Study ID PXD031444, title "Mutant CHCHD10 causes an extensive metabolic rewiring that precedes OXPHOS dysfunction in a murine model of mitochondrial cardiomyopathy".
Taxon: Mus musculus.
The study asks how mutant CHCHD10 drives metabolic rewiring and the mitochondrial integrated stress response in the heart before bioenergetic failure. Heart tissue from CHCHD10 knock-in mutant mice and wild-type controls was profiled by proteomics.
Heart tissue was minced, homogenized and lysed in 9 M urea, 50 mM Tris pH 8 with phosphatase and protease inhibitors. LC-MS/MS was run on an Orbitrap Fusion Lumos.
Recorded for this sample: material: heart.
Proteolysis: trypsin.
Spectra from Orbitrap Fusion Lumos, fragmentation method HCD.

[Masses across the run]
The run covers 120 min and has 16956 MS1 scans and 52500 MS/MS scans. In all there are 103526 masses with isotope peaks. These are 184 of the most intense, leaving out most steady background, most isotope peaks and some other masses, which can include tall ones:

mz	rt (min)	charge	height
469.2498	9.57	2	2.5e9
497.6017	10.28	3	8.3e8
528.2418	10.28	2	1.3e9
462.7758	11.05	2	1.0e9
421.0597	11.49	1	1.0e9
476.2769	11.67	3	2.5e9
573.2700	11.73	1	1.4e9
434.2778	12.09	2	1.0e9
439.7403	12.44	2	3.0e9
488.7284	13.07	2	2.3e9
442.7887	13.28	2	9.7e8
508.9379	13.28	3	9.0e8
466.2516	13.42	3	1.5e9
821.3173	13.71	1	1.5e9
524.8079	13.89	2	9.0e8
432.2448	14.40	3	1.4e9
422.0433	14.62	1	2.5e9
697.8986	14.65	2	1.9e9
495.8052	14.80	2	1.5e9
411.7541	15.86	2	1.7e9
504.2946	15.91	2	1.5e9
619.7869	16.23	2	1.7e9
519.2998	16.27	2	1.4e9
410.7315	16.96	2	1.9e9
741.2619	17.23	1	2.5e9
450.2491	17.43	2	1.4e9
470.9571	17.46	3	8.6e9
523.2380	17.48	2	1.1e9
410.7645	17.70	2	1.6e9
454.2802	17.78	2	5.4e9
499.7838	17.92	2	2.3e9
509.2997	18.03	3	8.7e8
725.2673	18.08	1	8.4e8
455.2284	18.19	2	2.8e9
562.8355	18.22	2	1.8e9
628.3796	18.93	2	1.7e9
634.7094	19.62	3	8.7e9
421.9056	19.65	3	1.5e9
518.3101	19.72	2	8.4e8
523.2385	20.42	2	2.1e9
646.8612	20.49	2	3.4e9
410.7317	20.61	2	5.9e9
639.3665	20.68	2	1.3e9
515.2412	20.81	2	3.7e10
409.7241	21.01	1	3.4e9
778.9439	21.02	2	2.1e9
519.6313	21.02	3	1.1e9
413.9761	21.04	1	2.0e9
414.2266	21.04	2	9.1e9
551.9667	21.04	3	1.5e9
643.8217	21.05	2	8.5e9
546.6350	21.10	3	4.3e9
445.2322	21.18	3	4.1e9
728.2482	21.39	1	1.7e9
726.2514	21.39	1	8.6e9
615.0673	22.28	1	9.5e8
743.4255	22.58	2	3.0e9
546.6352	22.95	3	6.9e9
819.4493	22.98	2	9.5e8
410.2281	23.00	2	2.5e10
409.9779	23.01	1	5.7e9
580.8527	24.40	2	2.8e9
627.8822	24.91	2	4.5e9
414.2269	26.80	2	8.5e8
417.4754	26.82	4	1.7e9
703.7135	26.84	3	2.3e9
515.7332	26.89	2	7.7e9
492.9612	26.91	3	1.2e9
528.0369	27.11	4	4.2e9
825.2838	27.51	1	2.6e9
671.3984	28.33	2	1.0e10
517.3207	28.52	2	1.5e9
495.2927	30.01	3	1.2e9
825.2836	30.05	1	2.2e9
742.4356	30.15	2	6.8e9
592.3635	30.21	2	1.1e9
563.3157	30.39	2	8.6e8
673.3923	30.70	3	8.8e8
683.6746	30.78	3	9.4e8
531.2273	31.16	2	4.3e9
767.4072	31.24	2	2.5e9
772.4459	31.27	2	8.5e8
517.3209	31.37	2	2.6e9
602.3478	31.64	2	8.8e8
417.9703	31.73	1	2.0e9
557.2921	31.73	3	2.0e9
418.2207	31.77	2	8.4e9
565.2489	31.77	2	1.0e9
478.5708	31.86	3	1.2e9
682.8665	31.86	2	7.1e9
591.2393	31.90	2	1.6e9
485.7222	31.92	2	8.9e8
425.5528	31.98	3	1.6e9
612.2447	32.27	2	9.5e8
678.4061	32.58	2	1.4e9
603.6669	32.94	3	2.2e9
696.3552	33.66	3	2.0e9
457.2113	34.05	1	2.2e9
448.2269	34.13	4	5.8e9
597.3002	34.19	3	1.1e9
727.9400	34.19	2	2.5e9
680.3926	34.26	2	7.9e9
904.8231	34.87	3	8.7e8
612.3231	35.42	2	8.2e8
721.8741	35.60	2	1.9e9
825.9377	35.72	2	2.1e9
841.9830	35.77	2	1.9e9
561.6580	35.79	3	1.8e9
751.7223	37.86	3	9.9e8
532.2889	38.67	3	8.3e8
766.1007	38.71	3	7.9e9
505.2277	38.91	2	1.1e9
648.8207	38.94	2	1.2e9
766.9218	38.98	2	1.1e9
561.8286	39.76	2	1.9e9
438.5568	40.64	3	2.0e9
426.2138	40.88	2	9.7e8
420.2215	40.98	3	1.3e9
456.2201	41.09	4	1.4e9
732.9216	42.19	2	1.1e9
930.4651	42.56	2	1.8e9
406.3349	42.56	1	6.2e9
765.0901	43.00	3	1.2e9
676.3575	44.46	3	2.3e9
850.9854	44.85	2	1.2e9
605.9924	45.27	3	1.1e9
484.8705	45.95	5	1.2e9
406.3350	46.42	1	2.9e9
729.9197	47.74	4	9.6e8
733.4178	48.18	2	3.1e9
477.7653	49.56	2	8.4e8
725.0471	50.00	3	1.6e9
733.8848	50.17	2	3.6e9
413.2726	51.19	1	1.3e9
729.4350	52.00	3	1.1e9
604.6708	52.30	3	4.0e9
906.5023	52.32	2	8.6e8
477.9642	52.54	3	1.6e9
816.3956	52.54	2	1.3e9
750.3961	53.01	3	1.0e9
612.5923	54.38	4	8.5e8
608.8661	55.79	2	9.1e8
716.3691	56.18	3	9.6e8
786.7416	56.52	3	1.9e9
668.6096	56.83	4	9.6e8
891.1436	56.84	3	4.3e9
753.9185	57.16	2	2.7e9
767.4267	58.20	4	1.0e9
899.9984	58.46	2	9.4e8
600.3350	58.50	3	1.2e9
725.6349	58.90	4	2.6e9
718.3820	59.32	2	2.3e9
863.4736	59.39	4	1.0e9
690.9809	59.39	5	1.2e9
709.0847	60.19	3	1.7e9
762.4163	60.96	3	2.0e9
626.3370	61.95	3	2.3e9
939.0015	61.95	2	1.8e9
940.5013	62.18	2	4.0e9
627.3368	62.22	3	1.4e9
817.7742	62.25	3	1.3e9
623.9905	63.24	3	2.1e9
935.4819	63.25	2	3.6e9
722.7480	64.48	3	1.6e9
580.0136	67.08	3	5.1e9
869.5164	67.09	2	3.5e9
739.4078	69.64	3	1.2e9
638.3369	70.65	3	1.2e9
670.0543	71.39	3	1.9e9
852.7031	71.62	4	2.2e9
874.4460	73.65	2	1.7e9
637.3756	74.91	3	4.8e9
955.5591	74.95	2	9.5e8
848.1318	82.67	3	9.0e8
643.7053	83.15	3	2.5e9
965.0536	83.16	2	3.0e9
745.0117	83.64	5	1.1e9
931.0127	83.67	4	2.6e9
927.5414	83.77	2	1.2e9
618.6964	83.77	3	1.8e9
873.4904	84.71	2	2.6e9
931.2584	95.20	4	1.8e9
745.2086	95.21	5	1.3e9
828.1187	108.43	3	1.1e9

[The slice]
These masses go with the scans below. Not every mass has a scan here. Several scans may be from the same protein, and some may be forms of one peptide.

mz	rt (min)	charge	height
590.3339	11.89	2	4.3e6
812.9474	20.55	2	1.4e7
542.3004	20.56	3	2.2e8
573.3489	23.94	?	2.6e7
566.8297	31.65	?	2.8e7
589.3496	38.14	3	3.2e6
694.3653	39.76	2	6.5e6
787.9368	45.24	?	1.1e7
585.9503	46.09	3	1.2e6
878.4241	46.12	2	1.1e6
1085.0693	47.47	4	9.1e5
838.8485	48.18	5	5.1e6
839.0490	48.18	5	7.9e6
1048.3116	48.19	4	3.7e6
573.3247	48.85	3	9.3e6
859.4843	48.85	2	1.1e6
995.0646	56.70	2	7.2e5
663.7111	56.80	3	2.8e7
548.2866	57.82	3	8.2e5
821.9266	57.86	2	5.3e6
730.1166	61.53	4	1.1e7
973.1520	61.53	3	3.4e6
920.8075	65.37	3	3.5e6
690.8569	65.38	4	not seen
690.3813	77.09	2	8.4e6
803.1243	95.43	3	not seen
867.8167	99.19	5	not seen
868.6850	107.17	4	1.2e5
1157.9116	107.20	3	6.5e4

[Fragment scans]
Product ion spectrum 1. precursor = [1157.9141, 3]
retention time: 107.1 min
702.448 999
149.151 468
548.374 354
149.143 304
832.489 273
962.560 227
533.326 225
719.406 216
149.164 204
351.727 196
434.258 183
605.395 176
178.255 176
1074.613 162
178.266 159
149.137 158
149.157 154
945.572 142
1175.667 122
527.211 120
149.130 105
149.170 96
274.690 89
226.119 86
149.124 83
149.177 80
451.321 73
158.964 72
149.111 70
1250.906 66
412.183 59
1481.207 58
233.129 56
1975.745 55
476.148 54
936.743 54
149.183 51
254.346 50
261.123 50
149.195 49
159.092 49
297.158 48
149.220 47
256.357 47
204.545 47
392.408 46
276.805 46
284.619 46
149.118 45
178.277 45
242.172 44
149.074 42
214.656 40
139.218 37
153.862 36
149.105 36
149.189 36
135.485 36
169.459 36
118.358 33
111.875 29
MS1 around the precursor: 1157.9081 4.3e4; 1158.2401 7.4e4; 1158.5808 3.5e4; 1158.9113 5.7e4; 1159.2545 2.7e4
Suggested sequence: (tmtpro)-EVWLLETPQADDFWC(cam)EGEPYPGPK(tmtpro)
Reliability: 0.99
Source protein: 2-aminoethanethiol dioxygenase (Ado, Q6PDY2)
Marked peaks:
451.32	y1
548.37	y2
274.69	y2²⁺
605.40	y3
702.45	y4
351.73	y4²⁺
962.56	y6
434.26	b1
533.33	b2
719.41	b3
832.49	b4
945.57	b5
1074.61	b6
1175.67	b7
226.12	internal PQ
233.13	internal PY-CO
261.12	internal PY
297.16	internal PQA
412.18	internal PQAD
476.15	internal C(cam)EGE
527.21	internal PQADD
159.09	W immonium

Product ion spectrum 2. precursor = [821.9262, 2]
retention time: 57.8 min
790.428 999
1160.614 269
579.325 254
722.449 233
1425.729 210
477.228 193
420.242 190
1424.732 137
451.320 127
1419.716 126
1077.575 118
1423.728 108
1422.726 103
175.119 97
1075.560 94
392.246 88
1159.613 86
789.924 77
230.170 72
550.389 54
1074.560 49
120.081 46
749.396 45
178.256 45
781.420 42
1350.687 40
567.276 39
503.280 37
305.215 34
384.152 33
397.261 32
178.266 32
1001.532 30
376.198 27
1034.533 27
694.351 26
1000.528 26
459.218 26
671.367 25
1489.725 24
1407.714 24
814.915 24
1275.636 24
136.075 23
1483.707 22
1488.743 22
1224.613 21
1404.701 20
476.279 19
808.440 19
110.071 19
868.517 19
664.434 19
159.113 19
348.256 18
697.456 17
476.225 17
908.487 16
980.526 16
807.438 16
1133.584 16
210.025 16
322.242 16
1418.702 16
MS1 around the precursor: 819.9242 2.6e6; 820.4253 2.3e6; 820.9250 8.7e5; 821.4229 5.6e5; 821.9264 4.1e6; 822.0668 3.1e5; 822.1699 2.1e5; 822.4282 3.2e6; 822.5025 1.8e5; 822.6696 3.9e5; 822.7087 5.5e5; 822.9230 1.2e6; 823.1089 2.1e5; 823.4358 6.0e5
Suggested sequence: (tmtpro)-DM(ox)PATIDSVFAR
Reliability: 0.99
Source protein: Nebulette (Nebl, B7ZCI2)
Marked peaks:
175.12	y1
579.33	y5
694.35	y6
807.44	y7
908.49	y8
420.24	b1
567.28	b2
376.20	y3-NH3
1159.61	y11-CH4SO
503.28	b2-CH4SO
671.37	b4-CH4SO
1000.53	b7-CH4SO
392.25	a1
789.92	prec-CH4SO²⁺
120.08	F immonium
305.22	whole tag
1001.53	b7-CH4SO 13C

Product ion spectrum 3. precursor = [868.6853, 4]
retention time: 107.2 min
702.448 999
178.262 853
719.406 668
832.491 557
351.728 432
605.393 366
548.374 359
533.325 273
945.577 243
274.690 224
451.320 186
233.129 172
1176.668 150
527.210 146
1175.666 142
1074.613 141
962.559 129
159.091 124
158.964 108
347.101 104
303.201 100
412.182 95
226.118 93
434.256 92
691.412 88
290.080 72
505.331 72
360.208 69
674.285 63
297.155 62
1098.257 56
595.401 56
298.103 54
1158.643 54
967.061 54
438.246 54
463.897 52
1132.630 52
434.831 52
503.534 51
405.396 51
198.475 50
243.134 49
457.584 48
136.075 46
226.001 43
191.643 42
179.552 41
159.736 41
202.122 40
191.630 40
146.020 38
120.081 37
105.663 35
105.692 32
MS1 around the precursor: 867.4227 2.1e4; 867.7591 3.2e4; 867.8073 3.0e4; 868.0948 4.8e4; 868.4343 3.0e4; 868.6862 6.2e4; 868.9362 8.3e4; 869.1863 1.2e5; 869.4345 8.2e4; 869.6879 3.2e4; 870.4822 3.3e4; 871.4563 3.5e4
The same neutral mass as scan 1, at another charge and at about the same time. Shared peaks include that scan's b7, y1, y2, y2²⁺, y3, y4, y4²⁺ and y6.
Suggested sequence: (tmtpro)-EVWLLETPQADDFWC(cam)EGEPYPGPK(tmtpro)
Reliability: 0.99
Source protein: 2-aminoethanethiol dioxygenase (Ado, Q6PDY2)
Marked peaks:
451.32	y1
548.37	y2
274.69	y2²⁺
605.39	y3
303.20	y3²⁺
702.45	y4
351.73	y4²⁺
962.56	y6
434.26	b1
533.33	b2
719.41	b3
832.49	b4
945.58	b5
1074.61	b6
1175.67	b7
505.33	a2
691.41	a3
226.12	internal PQ
243.13	internal LE
290.08	internal C(cam)E
297.16	internal PQA
347.10	internal C(cam)EG
412.18	internal PQAD
527.21	internal PQADD
120.08	F immonium
136.08	Y immonium
159.09	W immonium
1176.67	b7 13C

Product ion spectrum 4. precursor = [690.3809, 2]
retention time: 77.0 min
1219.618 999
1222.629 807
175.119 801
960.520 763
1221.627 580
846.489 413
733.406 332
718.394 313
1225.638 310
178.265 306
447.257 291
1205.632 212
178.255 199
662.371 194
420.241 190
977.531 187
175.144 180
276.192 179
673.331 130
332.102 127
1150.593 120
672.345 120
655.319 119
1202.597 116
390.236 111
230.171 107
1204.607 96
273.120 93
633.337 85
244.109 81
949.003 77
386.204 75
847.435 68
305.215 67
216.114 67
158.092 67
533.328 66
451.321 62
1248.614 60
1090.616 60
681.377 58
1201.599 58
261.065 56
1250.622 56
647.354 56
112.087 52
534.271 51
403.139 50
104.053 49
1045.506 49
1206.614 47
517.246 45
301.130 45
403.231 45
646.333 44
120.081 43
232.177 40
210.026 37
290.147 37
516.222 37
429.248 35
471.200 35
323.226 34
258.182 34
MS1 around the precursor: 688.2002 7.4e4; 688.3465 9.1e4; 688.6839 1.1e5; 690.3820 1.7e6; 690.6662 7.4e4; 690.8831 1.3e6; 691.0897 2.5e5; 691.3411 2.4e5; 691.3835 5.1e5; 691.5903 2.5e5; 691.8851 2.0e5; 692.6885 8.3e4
Suggested sequence: (tmtpro)-DLEALMLDR
Reliability: 0.99
Source protein: Phosphoglucomutase-1 (Pgm1, Q9D0F9)
Marked peaks:
175.12	y1
290.15	y2
403.23	y3
534.27	y4
647.35	y5
718.39	y6
847.44	y7
960.52	y8
420.24	b1
533.33	b2
662.37	b3
733.41	b4
846.49	b5
977.53	b6
1090.62	b7
1205.63	b8
158.09	y1-NH3
273.12	y2-NH3
386.20	y3-NH3
517.25	y4-NH3
681.38	prec-H2O²⁺
104.05	M immonium
112.09	R-NH3 immonium
305.22	whole tag

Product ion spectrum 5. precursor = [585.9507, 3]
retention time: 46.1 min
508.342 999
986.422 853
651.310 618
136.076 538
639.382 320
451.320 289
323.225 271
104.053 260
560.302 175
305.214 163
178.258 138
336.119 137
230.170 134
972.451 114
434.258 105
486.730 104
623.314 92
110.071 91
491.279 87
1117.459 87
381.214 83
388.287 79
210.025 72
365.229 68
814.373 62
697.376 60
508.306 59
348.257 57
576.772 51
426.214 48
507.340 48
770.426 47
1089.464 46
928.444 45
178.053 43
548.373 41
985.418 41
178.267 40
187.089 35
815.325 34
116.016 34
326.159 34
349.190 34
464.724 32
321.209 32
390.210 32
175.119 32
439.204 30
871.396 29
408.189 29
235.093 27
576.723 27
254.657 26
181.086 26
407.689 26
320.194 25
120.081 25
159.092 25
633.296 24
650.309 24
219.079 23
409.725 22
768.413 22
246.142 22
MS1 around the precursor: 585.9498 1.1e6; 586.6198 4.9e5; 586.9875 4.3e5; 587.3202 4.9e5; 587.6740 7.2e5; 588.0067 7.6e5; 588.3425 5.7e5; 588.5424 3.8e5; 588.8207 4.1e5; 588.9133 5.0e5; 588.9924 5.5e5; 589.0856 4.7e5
Suggested sequence: (tmtpro)-EGC(cam)YGDMMGK(tmtpro)
Reliability: 0.99
Source protein: Versican core protein (Vcan, Q62059)
Marked peaks:
451.32	y1
508.34	y2
639.38	y3
320.19	y3²⁺
770.43	y4
434.26	b1
491.28	b2
651.31	b3
814.37	b4
871.40	b5
986.42	b6
1117.46	b7
623.31	a3
1089.46	a7
336.12	internal YGD
104.05	M immonium
136.08	Y immonium
305.21	whole tag

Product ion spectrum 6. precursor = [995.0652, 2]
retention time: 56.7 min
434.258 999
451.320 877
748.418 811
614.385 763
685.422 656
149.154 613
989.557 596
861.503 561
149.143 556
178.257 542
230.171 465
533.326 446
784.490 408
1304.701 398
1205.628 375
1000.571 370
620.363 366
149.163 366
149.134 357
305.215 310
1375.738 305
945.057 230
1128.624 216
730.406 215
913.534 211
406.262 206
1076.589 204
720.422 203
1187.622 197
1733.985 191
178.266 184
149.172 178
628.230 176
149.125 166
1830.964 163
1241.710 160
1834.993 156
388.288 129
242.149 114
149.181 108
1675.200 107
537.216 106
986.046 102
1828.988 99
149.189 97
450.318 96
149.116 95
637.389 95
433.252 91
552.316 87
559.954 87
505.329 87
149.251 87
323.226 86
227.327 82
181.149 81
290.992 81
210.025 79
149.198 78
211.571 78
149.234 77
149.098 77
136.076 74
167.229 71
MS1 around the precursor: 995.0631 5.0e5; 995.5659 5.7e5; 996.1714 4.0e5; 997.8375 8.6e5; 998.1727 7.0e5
Suggested sequence: (tmtpro)-EVSQLQSEVAYK(tmtpro)
Reliability: 0.99
Source protein: Nebulette (Nebl, B7ZCI2)
Marked peaks:
451.32	y1
614.39	y2
685.42	y3
784.49	y4
913.53	y5
1000.57	y6
1128.62	y7
1241.71	y8
434.26	b1
533.33	b2
620.36	b3
748.42	b4
861.50	b5
989.56	b6
1076.59	b7
1205.63	b8
1304.70	b9
1375.74	b10
730.41	b4-H2O
1187.62	b8-H2O
406.26	a1
505.33	a2
720.42	a4
242.15	internal QL
136.08	Y immonium
305.22	whole tag

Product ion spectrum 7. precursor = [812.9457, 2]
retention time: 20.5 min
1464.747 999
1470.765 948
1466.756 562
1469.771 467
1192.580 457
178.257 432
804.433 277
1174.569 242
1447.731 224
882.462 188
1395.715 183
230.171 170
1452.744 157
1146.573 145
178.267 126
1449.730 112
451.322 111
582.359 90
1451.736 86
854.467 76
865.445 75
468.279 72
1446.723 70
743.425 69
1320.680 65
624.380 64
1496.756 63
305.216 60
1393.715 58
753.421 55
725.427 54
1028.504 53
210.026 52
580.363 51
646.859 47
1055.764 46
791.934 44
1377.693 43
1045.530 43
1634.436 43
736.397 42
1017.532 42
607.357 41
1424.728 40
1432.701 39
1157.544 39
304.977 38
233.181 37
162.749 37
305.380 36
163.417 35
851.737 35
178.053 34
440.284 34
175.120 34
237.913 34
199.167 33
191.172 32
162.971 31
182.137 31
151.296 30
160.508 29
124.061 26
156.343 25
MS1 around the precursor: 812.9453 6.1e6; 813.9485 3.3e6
Suggested sequence: (tmtpro)-YREEYEK(tmtpro)
Reliability: 0.99
Source protein: Nebulette (Nebl, B7ZCI2)
Marked peaks:
451.32	y1
580.36	y2
743.43	y3
468.28	b1
624.38	b2
753.42	b3
882.46	b4
1045.53	b5
1174.57	b6
854.47	y4-H2O
607.36	b2-NH3
736.40	b3-NH3
865.45	b4-NH3
1028.50	b5-NH3
1157.54	b6-NH3
440.28	a1
725.43	a3
1017.53	a5
1146.57	a6
804.43	prec-NH3²⁺
305.22	whole tag

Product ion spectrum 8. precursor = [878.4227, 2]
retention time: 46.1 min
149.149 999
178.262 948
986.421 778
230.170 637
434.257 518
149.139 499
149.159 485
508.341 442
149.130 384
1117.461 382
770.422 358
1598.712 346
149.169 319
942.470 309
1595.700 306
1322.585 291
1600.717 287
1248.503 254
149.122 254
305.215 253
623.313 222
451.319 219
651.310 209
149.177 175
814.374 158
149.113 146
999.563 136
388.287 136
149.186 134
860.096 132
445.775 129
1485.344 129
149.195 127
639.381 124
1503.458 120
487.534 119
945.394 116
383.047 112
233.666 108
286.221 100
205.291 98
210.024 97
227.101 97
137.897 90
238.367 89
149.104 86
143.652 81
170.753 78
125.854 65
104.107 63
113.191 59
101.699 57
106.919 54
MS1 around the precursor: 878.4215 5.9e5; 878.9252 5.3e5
Same neutral mass as scan 5, at another charge and at about the same time. Shared peaks include scan 5's b3, b4, b6, b7, y1, y2, y3 and y4.
Suggested sequence: (tmtpro)-EGC(cam)YGDMMGK(tmtpro)
Reliability: 0.99
Source protein: Versican core protein (Vcan, Q62059)
Marked peaks:
451.32	y1
508.34	y2
639.38	y3
770.42	y4
942.47	y6
1322.59	y9
434.26	b1
651.31	b3
814.37	b4
986.42	b6
1117.46	b7
1248.50	b8
623.31	a3
305.22	whole tag

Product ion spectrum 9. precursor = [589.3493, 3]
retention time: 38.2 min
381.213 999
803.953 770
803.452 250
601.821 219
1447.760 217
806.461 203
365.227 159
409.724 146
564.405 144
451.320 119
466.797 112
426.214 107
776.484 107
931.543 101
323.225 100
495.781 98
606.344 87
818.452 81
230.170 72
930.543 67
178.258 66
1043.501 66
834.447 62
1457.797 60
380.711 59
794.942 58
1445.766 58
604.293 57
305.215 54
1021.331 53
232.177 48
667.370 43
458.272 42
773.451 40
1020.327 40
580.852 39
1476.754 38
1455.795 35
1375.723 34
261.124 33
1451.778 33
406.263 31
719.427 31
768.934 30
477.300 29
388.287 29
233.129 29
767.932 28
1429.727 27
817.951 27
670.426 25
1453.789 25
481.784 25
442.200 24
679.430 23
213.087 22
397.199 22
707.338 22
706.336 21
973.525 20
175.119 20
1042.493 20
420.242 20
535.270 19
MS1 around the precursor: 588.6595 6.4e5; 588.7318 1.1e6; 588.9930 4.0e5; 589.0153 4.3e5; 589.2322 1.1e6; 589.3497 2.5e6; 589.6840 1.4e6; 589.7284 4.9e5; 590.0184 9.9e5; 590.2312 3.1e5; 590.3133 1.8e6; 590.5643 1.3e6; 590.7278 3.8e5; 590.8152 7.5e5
Suggested sequence: (tmtpro)-TAELDRPDIK(tmtpro)
Reliability: 0.99
Source protein: Nebulette (Nebl, B7ZCI2)
Marked peaks:
451.32	y1
564.41	y2
679.43	y3
776.48	y4
466.80	y5²⁺
580.85	y7²⁺
406.26	b1
477.30	b2
606.34	b3
719.43	b4
834.45	b5
495.78	b6²⁺
601.82	b8²⁺
973.53	b6-NH3
806.46	a5
305.22	whole tag

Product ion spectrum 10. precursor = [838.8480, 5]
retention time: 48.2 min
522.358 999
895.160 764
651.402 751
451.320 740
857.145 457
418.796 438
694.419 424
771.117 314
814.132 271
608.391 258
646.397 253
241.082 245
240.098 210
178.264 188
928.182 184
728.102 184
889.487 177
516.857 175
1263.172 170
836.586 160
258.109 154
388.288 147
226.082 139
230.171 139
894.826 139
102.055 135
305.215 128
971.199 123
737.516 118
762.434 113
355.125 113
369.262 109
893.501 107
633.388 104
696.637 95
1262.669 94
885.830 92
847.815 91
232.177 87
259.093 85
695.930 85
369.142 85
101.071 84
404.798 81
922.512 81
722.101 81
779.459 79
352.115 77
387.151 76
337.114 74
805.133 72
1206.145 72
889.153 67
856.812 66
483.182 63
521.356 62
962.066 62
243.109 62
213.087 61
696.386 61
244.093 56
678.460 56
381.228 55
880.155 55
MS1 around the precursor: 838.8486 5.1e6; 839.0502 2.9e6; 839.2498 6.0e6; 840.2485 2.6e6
Suggested sequence: (tmtpro)-K(tmtpro)VPVSGDVK(tmtpro)EETEEENVEQEENQEAK(tmtpro)
Reliability: 0.99
Source protein: Nebulette (Nebl, B7ZCI2)
Marked peaks:
451.32	y1
522.36	y2
651.40	y3
779.46	y4
893.50	y5
737.52	b1
369.26	b1²⁺
836.59	b2
418.80	b2²⁺
516.86	b4²⁺
646.40	b7²⁺
695.93	b8²⁺
608.39	b9³⁺
694.42	b11³⁺
728.10	b12³⁺
771.12	b13³⁺
814.13	b14³⁺
857.15	b15³⁺
895.16	b16³⁺
928.18	b17³⁺
971.20	b18³⁺
633.39	y3-H2O
762.43	y4-NH3
381.23	y4-H2O²⁺
226.08	internal EN-H2O
240.10	internal EQ-H2O
241.08	internal EE-H2O
243.11	internal NQ
244.09	internal EN
258.11	internal EQ
259.09	internal EE
369.14	internal EQE-H2O
387.15	internal EQE
101.07	Q immonium
102.06	E immonium
305.22	whole tag

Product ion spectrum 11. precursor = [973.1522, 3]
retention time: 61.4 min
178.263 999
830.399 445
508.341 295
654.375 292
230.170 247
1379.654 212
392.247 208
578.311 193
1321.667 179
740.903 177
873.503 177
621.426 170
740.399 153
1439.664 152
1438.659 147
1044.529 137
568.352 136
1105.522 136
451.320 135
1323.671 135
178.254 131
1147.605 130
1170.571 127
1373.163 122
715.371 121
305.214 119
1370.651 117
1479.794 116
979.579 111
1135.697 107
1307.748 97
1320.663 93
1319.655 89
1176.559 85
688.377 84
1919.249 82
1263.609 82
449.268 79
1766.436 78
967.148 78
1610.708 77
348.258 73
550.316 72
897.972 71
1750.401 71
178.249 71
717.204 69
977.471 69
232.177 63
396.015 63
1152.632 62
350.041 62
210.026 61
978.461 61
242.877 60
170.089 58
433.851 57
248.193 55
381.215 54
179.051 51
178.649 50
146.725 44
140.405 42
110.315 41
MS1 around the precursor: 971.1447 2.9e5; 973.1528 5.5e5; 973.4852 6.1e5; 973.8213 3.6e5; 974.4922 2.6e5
Suggested sequence: (tmtpro)-SGEHDFGAAFDGDGDRNMILGK(tmtpro)
Reliability: 0.99
Source protein: Phosphoglucomutase-1 (Pgm1, Q9D0F9)
Marked peaks:
451.32	y1
508.34	y2
621.43	y3
1135.70	y7
568.35	y7²⁺
1307.75	y9
654.38	y9²⁺
1479.79	y11
740.40	y11²⁺
1044.53	y17²⁺
1170.57	y19²⁺
1263.61	y21²⁺
392.25	b1
449.27	b2
578.31	b3
715.37	b4
830.40	b5
977.47	b6
1105.52	b8
1176.56	b9
1438.66	b11
1610.71	b13
550.32	a3
967.15	prec-H2O³⁺
305.21	whole tag
740.90	y11²⁺ 13C
1439.66	b11 13C

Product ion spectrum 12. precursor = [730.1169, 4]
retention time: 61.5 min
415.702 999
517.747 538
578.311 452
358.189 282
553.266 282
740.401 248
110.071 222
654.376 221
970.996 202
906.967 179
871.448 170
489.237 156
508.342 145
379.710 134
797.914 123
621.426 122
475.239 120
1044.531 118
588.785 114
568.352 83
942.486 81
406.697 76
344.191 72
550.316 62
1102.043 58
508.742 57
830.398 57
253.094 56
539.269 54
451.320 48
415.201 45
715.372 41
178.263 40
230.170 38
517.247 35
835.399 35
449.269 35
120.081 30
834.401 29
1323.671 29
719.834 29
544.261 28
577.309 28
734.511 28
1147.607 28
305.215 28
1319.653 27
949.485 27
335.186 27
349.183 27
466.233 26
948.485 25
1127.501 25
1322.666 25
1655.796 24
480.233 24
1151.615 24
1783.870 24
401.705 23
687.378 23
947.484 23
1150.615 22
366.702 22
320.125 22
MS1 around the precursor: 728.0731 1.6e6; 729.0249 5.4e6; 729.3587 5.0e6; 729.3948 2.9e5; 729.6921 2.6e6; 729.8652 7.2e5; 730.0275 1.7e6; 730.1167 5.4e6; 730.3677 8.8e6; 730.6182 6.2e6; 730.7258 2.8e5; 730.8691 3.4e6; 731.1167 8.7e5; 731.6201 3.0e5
The same neutral mass as scan 11, at another charge and at about the same time. Recurring here: that scan's b5, y1, y2, y3, y7²⁺, y9²⁺, y11²⁺ and y17²⁺.
Suggested sequence: (tmtpro)-SGEHDFGAAFDGDGDRNMILGK(tmtpro)
Reliability: 0.99
Source protein: Phosphoglucomutase-1 (Pgm1, Q9D0F9)
Marked peaks:
451.32	y1
508.34	y2
621.43	y3
734.51	y4
568.35	y7²⁺
654.38	y9²⁺
740.40	y11²⁺
797.91	y12²⁺
871.45	y13²⁺
906.97	y14²⁺
942.49	y15²⁺
971.00	y16²⁺
1044.53	y17²⁺
1102.04	y18²⁺
449.27	b2
578.31	b3
715.37	b4
358.19	b4²⁺
830.40	b5
415.70	b5²⁺
489.24	b6²⁺
517.75	b7²⁺
553.27	b8²⁺
588.79	b9²⁺
719.83	b11²⁺
349.18	b4-H2O²⁺
406.70	b5-H2O²⁺
480.23	b6-H2O²⁺
508.74	b7-H2O²⁺
544.26	b8-H2O²⁺
550.32	a3
687.38	a4
253.09	internal HD
320.13	internal DFG
110.07	H immonium
120.08	F immonium
305.22	whole tag

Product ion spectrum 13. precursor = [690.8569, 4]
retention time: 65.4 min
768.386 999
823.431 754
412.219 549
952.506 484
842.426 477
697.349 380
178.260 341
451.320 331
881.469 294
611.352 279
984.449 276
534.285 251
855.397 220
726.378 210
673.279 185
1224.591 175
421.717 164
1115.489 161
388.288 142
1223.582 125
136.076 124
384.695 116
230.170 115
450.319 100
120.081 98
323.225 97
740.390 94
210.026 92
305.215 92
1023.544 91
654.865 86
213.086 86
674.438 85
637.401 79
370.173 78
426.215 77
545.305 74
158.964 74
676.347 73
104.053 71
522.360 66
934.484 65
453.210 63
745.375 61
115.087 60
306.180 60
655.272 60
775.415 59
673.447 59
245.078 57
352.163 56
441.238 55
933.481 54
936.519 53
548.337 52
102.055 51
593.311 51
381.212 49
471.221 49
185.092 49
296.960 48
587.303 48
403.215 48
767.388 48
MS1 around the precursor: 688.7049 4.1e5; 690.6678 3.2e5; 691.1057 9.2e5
Suggested sequence: (tmtpro)-GGDYALAPGSQTSDLSLPDC(cam)K(tmtpro)
Reliability: 0.99
Source protein: H-2 class I histocompatibility antigen, K-B alpha chain (H2-K1, P01901)
Marked peaks:
451.32	y1
611.35	y2
306.18	y2²⁺
726.38	y3
823.43	y4
412.22	y4²⁺
936.52	y5
1023.54	y6
534.29	b3
697.35	b4
768.39	b5
881.47	b6
952.51	b7
403.22	y4-H2O²⁺
740.39	a5
185.09	internal PD-CO
213.09	internal PD
370.17	internal PGSQ
471.22	internal PGSQT
136.08	Y immonium
305.22	whole tag

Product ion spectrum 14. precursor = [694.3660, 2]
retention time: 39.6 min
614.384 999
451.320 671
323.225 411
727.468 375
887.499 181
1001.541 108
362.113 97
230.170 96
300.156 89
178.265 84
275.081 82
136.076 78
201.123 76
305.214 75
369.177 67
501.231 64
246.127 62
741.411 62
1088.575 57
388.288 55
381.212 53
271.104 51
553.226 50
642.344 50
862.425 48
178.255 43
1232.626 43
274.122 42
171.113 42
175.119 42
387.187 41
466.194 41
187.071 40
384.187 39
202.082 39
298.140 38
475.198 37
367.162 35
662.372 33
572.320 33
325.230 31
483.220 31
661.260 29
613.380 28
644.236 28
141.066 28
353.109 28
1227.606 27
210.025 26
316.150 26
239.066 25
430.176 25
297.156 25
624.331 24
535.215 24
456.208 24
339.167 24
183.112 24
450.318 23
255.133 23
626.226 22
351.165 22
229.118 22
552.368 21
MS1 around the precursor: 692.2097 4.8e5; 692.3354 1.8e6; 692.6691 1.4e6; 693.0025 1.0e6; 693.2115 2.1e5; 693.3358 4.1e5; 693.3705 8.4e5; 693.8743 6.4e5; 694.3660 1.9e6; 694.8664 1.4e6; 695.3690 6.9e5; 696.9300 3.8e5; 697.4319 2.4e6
Suggested sequence: ADLSNC(cam)LYK(tmtpro)
Reliability: 0.99
Source protein: Nebulette (Nebl, B7ZCI2)
Marked peaks:
451.32	y1
614.38	y2
727.47	y3
887.50	y4
1001.54	y5
1088.58	y6
187.07	b2
300.16	b3
387.19	b4
501.23	b5
661.26	b6
369.18	b4-H2O
483.22	b5-H2O
644.24	b6-NH3
183.11	internal LS-H2O
201.12	internal LS
202.08	internal SN
229.12	internal DL
246.13	internal C(cam)L-CO
274.12	internal C(cam)L
275.08	internal NC(cam)
298.14	internal DLS-H2O
316.15	internal DLS
362.11	internal SNC(cam)
475.20	internal LSNC(cam)
136.08	Y immonium
305.21	whole tag

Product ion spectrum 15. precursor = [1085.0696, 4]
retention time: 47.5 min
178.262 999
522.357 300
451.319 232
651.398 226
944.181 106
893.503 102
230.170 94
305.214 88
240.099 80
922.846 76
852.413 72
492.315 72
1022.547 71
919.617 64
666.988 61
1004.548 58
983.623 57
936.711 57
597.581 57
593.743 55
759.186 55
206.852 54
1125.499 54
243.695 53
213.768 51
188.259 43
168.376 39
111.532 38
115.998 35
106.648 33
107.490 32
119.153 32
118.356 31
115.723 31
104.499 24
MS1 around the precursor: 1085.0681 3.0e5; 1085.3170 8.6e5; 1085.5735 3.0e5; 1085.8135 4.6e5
Relative to scan 10, the neutral mass is about 147.05 Da heavier. Recurring here: that scan's y1, y2, y3 and y5. Shifted by that mass, divided by the ion's charge: scan 10's b2 to 983.62 (b3 here), b2²⁺ to 492.32 (b3²⁺ here), b16³⁺ to 944.18 (b17³⁺ here).
Suggested sequence: (tmtpro)-M(ox)K(tmtpro)VPVSGDVK(tmtpro)EETEEENVEQEENQEAK(tmtpro)
Reliability: 0.90
Source protein: Nebulette (Nebl, B7ZCI2)
Marked peaks:
451.32	y1
522.36	y2
651.40	y3
893.50	y5
1022.55	y6
983.62	b3
492.32	b3²⁺
944.18	b17³⁺
305.21	whole tag

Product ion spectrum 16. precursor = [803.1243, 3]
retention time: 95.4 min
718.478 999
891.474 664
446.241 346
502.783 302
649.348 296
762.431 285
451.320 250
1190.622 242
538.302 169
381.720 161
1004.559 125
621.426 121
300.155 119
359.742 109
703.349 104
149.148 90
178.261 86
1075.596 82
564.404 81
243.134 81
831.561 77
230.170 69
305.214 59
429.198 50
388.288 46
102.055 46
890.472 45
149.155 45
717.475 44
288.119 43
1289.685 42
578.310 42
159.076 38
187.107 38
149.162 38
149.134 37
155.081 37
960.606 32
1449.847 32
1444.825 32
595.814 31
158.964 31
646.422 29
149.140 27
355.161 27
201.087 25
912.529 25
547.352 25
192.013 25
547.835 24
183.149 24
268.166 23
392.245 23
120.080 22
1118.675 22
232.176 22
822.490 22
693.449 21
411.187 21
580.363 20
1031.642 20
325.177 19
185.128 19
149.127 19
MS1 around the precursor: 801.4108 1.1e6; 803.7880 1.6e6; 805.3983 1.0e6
Suggested sequence: (tmtpro)-SEGALELADVSAELPGLK(tmtpro)
Reliability: 0.99
Source protein: RNA cytosine C(5)-methyltransferase NSUN2 (Nsun2, Q1HFZ0)
Marked peaks:
451.32	y1
564.40	y2
621.43	y3
718.48	y4
359.74	y4²⁺
831.56	y5
960.61	y6
1031.64	y7
1118.68	y8
392.25	b1
578.31	b3
649.35	b4
762.43	b5
891.47	b6
1004.56	b7
1075.60	b8
1190.62	b9
1289.69	b10
155.08	internal PG
159.08	internal SA
185.13	internal AL
187.11	internal VS
201.09	internal AE
243.13	internal LE
268.17	internal LPG
288.12	internal SAE
300.16	internal LAD
429.20	internal ELAD
102.06	E immonium
305.21	whole tag

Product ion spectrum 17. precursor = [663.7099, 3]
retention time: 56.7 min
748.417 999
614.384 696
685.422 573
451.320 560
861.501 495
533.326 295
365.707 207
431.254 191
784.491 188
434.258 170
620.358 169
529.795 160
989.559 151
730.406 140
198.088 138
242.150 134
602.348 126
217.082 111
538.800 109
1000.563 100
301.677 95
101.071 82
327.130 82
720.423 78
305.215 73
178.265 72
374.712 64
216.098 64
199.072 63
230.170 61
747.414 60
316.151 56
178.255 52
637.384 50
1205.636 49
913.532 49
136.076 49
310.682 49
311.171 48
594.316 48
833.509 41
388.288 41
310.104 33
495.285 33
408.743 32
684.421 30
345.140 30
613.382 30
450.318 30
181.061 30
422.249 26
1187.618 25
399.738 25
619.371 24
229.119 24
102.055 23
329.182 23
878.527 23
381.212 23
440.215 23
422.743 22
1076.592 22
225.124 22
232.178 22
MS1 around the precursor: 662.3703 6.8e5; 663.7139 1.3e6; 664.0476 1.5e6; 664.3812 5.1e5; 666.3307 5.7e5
The same neutral mass as scan 6, at another charge and at about the same time. Recurring here: that scan's b7, b8, y1, y2, y3, y4, y5 and y6.
Suggested sequence: (tmtpro)-EVSQLQSEVAYK(tmtpro)
Reliability: 0.99
Source protein: Nebulette (Nebl, B7ZCI2)
Marked peaks:
451.32	y1
614.38	y2
685.42	y3
784.49	y4
913.53	y5
1000.56	y6
434.26	b1
533.33	b2
620.36	b3
748.42	b4
861.50	b5
989.56	b6
1076.59	b7
1205.64	b8
602.35	b3-H2O
730.41	b4-H2O
1187.62	b8-H2O
720.42	a4
833.51	a5
198.09	internal SQ-H2O
199.07	internal SE-H2O
216.10	internal SQ
217.08	internal SE
229.12	internal EV
242.15	internal QL
311.17	internal SQL-H2O
316.15	internal SEV
327.13	internal QSE-H2O
329.18	internal SQL
345.14	internal QSE
101.07	Q immonium
102.06	E immonium
136.08	Y immonium
305.22	whole tag

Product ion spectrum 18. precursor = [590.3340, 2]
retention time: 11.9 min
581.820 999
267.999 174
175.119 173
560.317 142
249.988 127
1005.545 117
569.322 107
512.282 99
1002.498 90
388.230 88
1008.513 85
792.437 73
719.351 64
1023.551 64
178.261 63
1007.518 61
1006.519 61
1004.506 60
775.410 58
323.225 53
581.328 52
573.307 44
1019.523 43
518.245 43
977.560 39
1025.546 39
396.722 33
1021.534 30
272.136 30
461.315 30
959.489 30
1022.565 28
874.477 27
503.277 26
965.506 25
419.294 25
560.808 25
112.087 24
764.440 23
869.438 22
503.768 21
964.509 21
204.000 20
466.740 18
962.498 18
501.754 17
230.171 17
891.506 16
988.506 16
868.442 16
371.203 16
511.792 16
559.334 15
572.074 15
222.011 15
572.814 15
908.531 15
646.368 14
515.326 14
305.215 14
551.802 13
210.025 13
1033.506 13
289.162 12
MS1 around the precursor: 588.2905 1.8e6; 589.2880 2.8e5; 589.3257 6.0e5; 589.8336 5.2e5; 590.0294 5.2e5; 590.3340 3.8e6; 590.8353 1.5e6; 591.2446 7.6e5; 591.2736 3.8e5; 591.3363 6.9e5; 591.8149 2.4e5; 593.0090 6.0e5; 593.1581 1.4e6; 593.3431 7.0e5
Suggested sequence: (tmtpro)-RAMEVNR
Reliability: 0.95
Source protein: Nebulette (Nebl, B7ZCI2)
Marked peaks:
175.12	y1
289.16	y2
388.23	y3
719.35	y6
461.32	b1
792.44	b4
396.72	b4²⁺
891.51	b5
1005.55	b6
503.28	b6²⁺
272.14	y2-NH3
371.20	y3-NH3
515.33	b2-NH3
646.37	b3-NH3
775.41	b4-NH3
874.48	b5-NH3
764.44	a4
581.33	prec-H2O²⁺
581.82	prec-NH3²⁺
112.09	R-NH3 immonium
305.22	whole tag

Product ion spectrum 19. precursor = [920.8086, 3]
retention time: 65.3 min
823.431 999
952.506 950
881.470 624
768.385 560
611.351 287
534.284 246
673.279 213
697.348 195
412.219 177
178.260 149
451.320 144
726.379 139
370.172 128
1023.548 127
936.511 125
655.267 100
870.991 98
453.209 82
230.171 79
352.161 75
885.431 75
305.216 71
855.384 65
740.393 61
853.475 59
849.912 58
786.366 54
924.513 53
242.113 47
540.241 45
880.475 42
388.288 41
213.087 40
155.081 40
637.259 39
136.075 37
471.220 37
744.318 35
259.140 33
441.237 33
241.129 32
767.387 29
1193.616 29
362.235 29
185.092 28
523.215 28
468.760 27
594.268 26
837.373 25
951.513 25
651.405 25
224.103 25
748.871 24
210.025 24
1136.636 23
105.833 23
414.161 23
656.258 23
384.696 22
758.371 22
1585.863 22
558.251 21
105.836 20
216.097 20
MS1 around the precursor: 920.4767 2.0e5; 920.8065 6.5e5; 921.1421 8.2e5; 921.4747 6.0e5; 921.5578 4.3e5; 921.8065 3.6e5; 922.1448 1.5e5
The same neutral mass as scan 13, at another charge and at about the same time. The peaks in common include scan 13's b7, y1, y2, y3, y4, y4²⁺, y5 and y6.
Suggested sequence: (tmtpro)-GGDYALAPGSQTSDLSLPDC(cam)K(tmtpro)
Reliability: 0.99
Source protein: H-2 class I histocompatibility antigen, K-B alpha chain (H2-K1, P01901)
Marked peaks:
451.32	y1
611.35	y2
726.38	y3
823.43	y4
412.22	y4²⁺
936.51	y5
468.76	y5²⁺
1023.55	y6
1136.64	y7
362.24	b1
534.28	b3
697.35	b4
768.39	b5
881.47	b6
952.51	b7
1193.62	b10
740.39	a5
853.48	a6
924.51	a7
155.08	internal PG
185.09	internal PD-CO
213.09	internal PD
216.10	internal SQ
224.10	internal PGS-H2O
242.11	internal PGS
370.17	internal PGSQ
471.22	internal PGSQT
558.25	internal PGSQTS
136.08	Y immonium
305.22	whole tag

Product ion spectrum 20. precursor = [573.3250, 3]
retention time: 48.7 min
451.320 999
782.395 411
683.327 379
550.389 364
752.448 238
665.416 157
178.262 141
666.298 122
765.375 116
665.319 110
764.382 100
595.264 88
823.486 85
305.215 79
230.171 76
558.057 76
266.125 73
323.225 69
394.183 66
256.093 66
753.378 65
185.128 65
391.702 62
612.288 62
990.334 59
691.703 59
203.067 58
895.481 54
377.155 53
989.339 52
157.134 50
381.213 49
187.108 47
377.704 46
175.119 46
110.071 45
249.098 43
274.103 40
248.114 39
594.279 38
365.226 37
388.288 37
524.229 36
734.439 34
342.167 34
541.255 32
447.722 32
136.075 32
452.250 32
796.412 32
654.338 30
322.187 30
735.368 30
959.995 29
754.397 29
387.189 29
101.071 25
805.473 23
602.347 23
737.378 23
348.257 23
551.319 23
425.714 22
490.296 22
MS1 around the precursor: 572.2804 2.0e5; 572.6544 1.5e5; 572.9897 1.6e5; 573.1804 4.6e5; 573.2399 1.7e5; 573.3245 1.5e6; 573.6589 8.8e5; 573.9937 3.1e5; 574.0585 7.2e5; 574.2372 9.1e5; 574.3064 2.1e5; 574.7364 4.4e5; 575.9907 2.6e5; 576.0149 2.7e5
Suggested sequence: QHQFAAVLASDVK(tmtpro)
Reliability: 0.99
Source protein: Nebulette (Nebl, B7ZCI2)
Marked peaks:
451.32	y1
550.39	y2
665.42	y3
752.45	y4
823.49	y5
266.13	b2
394.18	b3
541.26	b4
612.29	b5
683.33	b6
342.17	b6²⁺
782.40	b7
391.70	b7²⁺
895.48	b8
734.44	y4-H2O
805.47	y5-H2O
248.11	b2-H2O
249.10	b2-NH3
377.16	b3-NH3
524.23	b4-NH3
594.28	b5-H2O
595.26	b5-NH3
665.32	b6-H2O
666.30	b6-NH3
764.38	b7-H2O
765.38	b7-NH3
101.07	a1
754.40	a7
157.13	internal LA-CO
185.13	internal LA
203.07	internal SD
256.09	internal ASD-H2O
274.10	internal ASD
387.19	internal LASD
110.07	H immonium
305.22	whole tag

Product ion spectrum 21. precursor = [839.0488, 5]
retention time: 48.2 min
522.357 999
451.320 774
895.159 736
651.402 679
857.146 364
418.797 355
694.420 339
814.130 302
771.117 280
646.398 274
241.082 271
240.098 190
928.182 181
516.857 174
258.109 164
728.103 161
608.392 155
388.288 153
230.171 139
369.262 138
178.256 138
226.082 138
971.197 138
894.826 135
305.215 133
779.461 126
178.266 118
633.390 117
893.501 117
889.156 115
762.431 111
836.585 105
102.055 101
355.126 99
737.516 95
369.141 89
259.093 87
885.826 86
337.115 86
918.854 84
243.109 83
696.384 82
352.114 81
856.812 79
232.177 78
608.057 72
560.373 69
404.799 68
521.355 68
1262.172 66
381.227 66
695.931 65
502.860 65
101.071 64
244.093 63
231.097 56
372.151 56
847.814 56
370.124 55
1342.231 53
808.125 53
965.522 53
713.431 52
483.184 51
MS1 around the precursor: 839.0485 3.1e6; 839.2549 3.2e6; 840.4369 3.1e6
Suggested sequence: (tmtpro)-K(tmtpro)VPVSGDVK(tmtpro)EETEEENVEQEENQEAK(tmtpro) selected as M+1
Reliability: 0.95
Source protein: Nebulette (Nebl, B7ZCI2)
Marked peaks:
451.32	y1
522.36	y2
651.40	y3
779.46	y4
893.50	y5
737.52	b1
369.26	b1²⁺
836.59	b2
418.80	b2²⁺
516.86	b4²⁺
560.37	b5²⁺
646.40	b7²⁺
695.93	b8²⁺
608.39	b9³⁺
694.42	b11³⁺
728.10	b12³⁺
771.12	b13³⁺
814.13	b14³⁺
857.15	b15³⁺
1342.23	b16²⁺
895.16	b16³⁺
928.18	b17³⁺
971.20	b18³⁺
633.39	y3-H2O
762.43	y4-NH3
381.23	y4-H2O²⁺
226.08	internal EN-H2O
231.10	internal ET
240.10	internal EQ-H2O
241.08	internal EE-H2O
243.11	internal NQ
244.09	internal EN
258.11	internal EQ
259.09	internal EE
372.15	internal ENQ
101.07	Q immonium
102.06	E immonium
305.22	whole tag

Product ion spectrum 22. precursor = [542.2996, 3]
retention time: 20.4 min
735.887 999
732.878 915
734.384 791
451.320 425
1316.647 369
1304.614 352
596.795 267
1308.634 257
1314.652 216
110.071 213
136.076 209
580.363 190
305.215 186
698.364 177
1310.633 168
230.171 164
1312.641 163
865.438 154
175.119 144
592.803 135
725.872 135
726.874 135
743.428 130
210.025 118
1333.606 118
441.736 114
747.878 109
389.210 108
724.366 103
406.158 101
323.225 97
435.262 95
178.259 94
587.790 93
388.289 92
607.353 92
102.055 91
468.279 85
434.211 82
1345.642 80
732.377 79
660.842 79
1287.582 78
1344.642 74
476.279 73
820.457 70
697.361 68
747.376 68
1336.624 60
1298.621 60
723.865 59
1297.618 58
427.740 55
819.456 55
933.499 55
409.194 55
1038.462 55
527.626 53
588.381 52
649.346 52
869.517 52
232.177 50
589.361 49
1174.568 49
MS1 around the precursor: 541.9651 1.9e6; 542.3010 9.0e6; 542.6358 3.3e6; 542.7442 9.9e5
Same neutral mass as scan 7, at another charge and at about the same time. Shared peaks include scan 7's b1, b6, y1, y2 and y3.
Suggested sequence: (tmtpro)-YREEYEK(tmtpro)
Reliability: 0.98
Source protein: Nebulette (Nebl, B7ZCI2)
Marked peaks:
451.32	y1
580.36	y2
743.43	y3
468.28	b1
441.74	b4²⁺
1174.57	b6
587.79	b6²⁺
607.35	b2-NH3
865.44	b4-NH3
102.06	E immonium
136.08	Y immonium
305.22	whole tag
Probably mixed in: (tmtpro)-GNIETNHNLPPSHK(tmtpro)/4 at m/z 542.31, with b2 476.28, y2 588.38, b3 589.36, b5 819.46, y5 869.52, b6 933.50

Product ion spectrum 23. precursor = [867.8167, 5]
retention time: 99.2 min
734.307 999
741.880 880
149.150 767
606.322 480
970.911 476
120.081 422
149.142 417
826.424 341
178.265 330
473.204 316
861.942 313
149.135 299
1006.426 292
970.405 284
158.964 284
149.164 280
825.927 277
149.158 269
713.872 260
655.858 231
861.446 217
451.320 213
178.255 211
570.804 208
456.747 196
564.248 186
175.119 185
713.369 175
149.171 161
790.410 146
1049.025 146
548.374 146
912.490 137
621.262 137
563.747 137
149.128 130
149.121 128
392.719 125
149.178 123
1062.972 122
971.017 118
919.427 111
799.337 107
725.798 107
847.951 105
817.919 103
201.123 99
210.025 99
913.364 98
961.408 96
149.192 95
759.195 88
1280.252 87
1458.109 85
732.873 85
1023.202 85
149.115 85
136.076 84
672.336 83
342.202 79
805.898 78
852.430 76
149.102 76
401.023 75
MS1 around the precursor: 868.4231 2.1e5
Suggested sequence: (tmtpro)-DNLHQIDAVDGPAAFLDILAPPYDPEDGRDC(cam)HYYR selected as M+2
Reliability: 0.99
Source protein: 2-aminoethanethiol dioxygenase (Ado, Q6PDY2)
Marked peaks:
175.12	y1
913.36	y6
563.75	y8²⁺
621.26	y9²⁺
734.31	y11²⁺
970.41	y15²⁺
392.72	b4²⁺
912.49	b5
456.75	b5²⁺
570.80	b7²⁺
606.32	b8²⁺
655.86	b9²⁺
713.37	b10²⁺
741.88	b11²⁺
790.41	b12²⁺
825.93	b13²⁺
861.45	b14²⁺
1049.03	b17²⁺
725.80	y11-NH3²⁺
961.41	y15-H2O²⁺
732.87	b11-H2O²⁺
852.43	b14-H2O²⁺
342.20	internal LDI
473.20	internal PPYD
120.08	F immonium
136.08	Y immonium
564.25	y8²⁺ 13C
713.87	b10²⁺ 13C
826.42	b13²⁺ 13C
861.94	b14²⁺ 13C
970.91	y15²⁺ 13C

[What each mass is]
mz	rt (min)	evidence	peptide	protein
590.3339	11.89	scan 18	(tmtpro)-RAMEVNR	Nebl
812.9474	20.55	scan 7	(tmtpro)-YREEYEK(tmtpro)	Nebl
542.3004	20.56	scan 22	(tmtpro)-YREEYEK(tmtpro)	Nebl
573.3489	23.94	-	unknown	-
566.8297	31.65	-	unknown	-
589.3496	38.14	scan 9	(tmtpro)-TAELDRPDIK(tmtpro)	Nebl
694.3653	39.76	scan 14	ADLSNC(cam)LYK(tmtpro)	Nebl
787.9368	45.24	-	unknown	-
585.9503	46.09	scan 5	(tmtpro)-EGC(cam)YGDMMGK(tmtpro)	Vcan
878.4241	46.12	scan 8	(tmtpro)-EGC(cam)YGDMMGK(tmtpro)	Vcan
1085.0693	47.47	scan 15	(tmtpro)-M(ox)K(tmtpro)VPVSGDVK(tmtpro)EETEEENVEQEENQEAK(tmtpro)	Nebl
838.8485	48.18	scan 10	(tmtpro)-K(tmtpro)VPVSGDVK(tmtpro)EETEEENVEQEENQEAK(tmtpro)	Nebl
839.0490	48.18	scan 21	(tmtpro)-K(tmtpro)VPVSGDVK(tmtpro)EETEEENVEQEENQEAK(tmtpro) selected as M+1	Nebl
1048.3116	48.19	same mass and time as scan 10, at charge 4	(tmtpro)-K(tmtpro)VPVSGDVK(tmtpro)EETEEENVEQEENQEAK(tmtpro)	Nebl
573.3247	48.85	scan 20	QHQFAAVLASDVK(tmtpro)	Nebl
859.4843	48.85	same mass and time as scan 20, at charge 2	QHQFAAVLASDVK(tmtpro)	Nebl
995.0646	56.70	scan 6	(tmtpro)-EVSQLQSEVAYK(tmtpro)	Nebl
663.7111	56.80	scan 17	(tmtpro)-EVSQLQSEVAYK(tmtpro)	Nebl
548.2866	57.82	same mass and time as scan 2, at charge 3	(tmtpro)-DM(ox)PATIDSVFAR	Nebl
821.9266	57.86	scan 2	(tmtpro)-DM(ox)PATIDSVFAR	Nebl
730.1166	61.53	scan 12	(tmtpro)-SGEHDFGAAFDGDGDRNMILGK(tmtpro)	Pgm1
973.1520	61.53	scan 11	(tmtpro)-SGEHDFGAAFDGDGDRNMILGK(tmtpro)	Pgm1
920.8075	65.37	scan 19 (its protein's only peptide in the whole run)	(tmtpro)-GGDYALAPGSQTSDLSLPDC(cam)K(tmtpro)	H2-K1 (rests on one peptide)
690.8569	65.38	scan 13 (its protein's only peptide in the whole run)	(tmtpro)-GGDYALAPGSQTSDLSLPDC(cam)K(tmtpro)	H2-K1 (rests on one peptide)
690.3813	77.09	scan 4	(tmtpro)-DLEALMLDR	Pgm1
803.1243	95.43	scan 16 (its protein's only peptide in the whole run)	(tmtpro)-SEGALELADVSAELPGLK(tmtpro)	Nsun2 (rests on one peptide)
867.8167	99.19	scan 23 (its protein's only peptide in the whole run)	(tmtpro)-DNLHQIDAVDGPAAFLDILAPPYDPEDGRDC(cam)HYYR selected as M+2	Ado (rests on one peptide)
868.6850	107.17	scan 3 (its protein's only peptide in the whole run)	(tmtpro)-EVWLLETPQADDFWC(cam)EGEPYPGPK(tmtpro)	Ado (rests on one peptide)
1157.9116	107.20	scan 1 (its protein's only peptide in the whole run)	(tmtpro)-EVWLLETPQADDFWC(cam)EGEPYPGPK(tmtpro)	Ado (rests on one peptide)

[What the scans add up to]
- Scans 1, 3 and 23: 2 peptides of 2-aminoethanethiol dioxygenase (Ado, Q6PDY2). These scans cover residues 176-210 and 230-253 of its 256 residues.
- Scans 2, 6, 7, 9, 10, 14, 15, 17, 18, 20, 21 and 22: 9 peptides of Nebulette (Nebl, B7ZCI2). These scans cover residues 1-27, 95-127, 150-156, 174-183, 256-268 and 339-345 of its 1014 residues.
- Scans 4, 11 and 12: 2 peptides of Phosphoglucomutase-1 (Pgm1, Q9D0F9). These scans cover residues 278-299 and 444-452 of its 562 residues.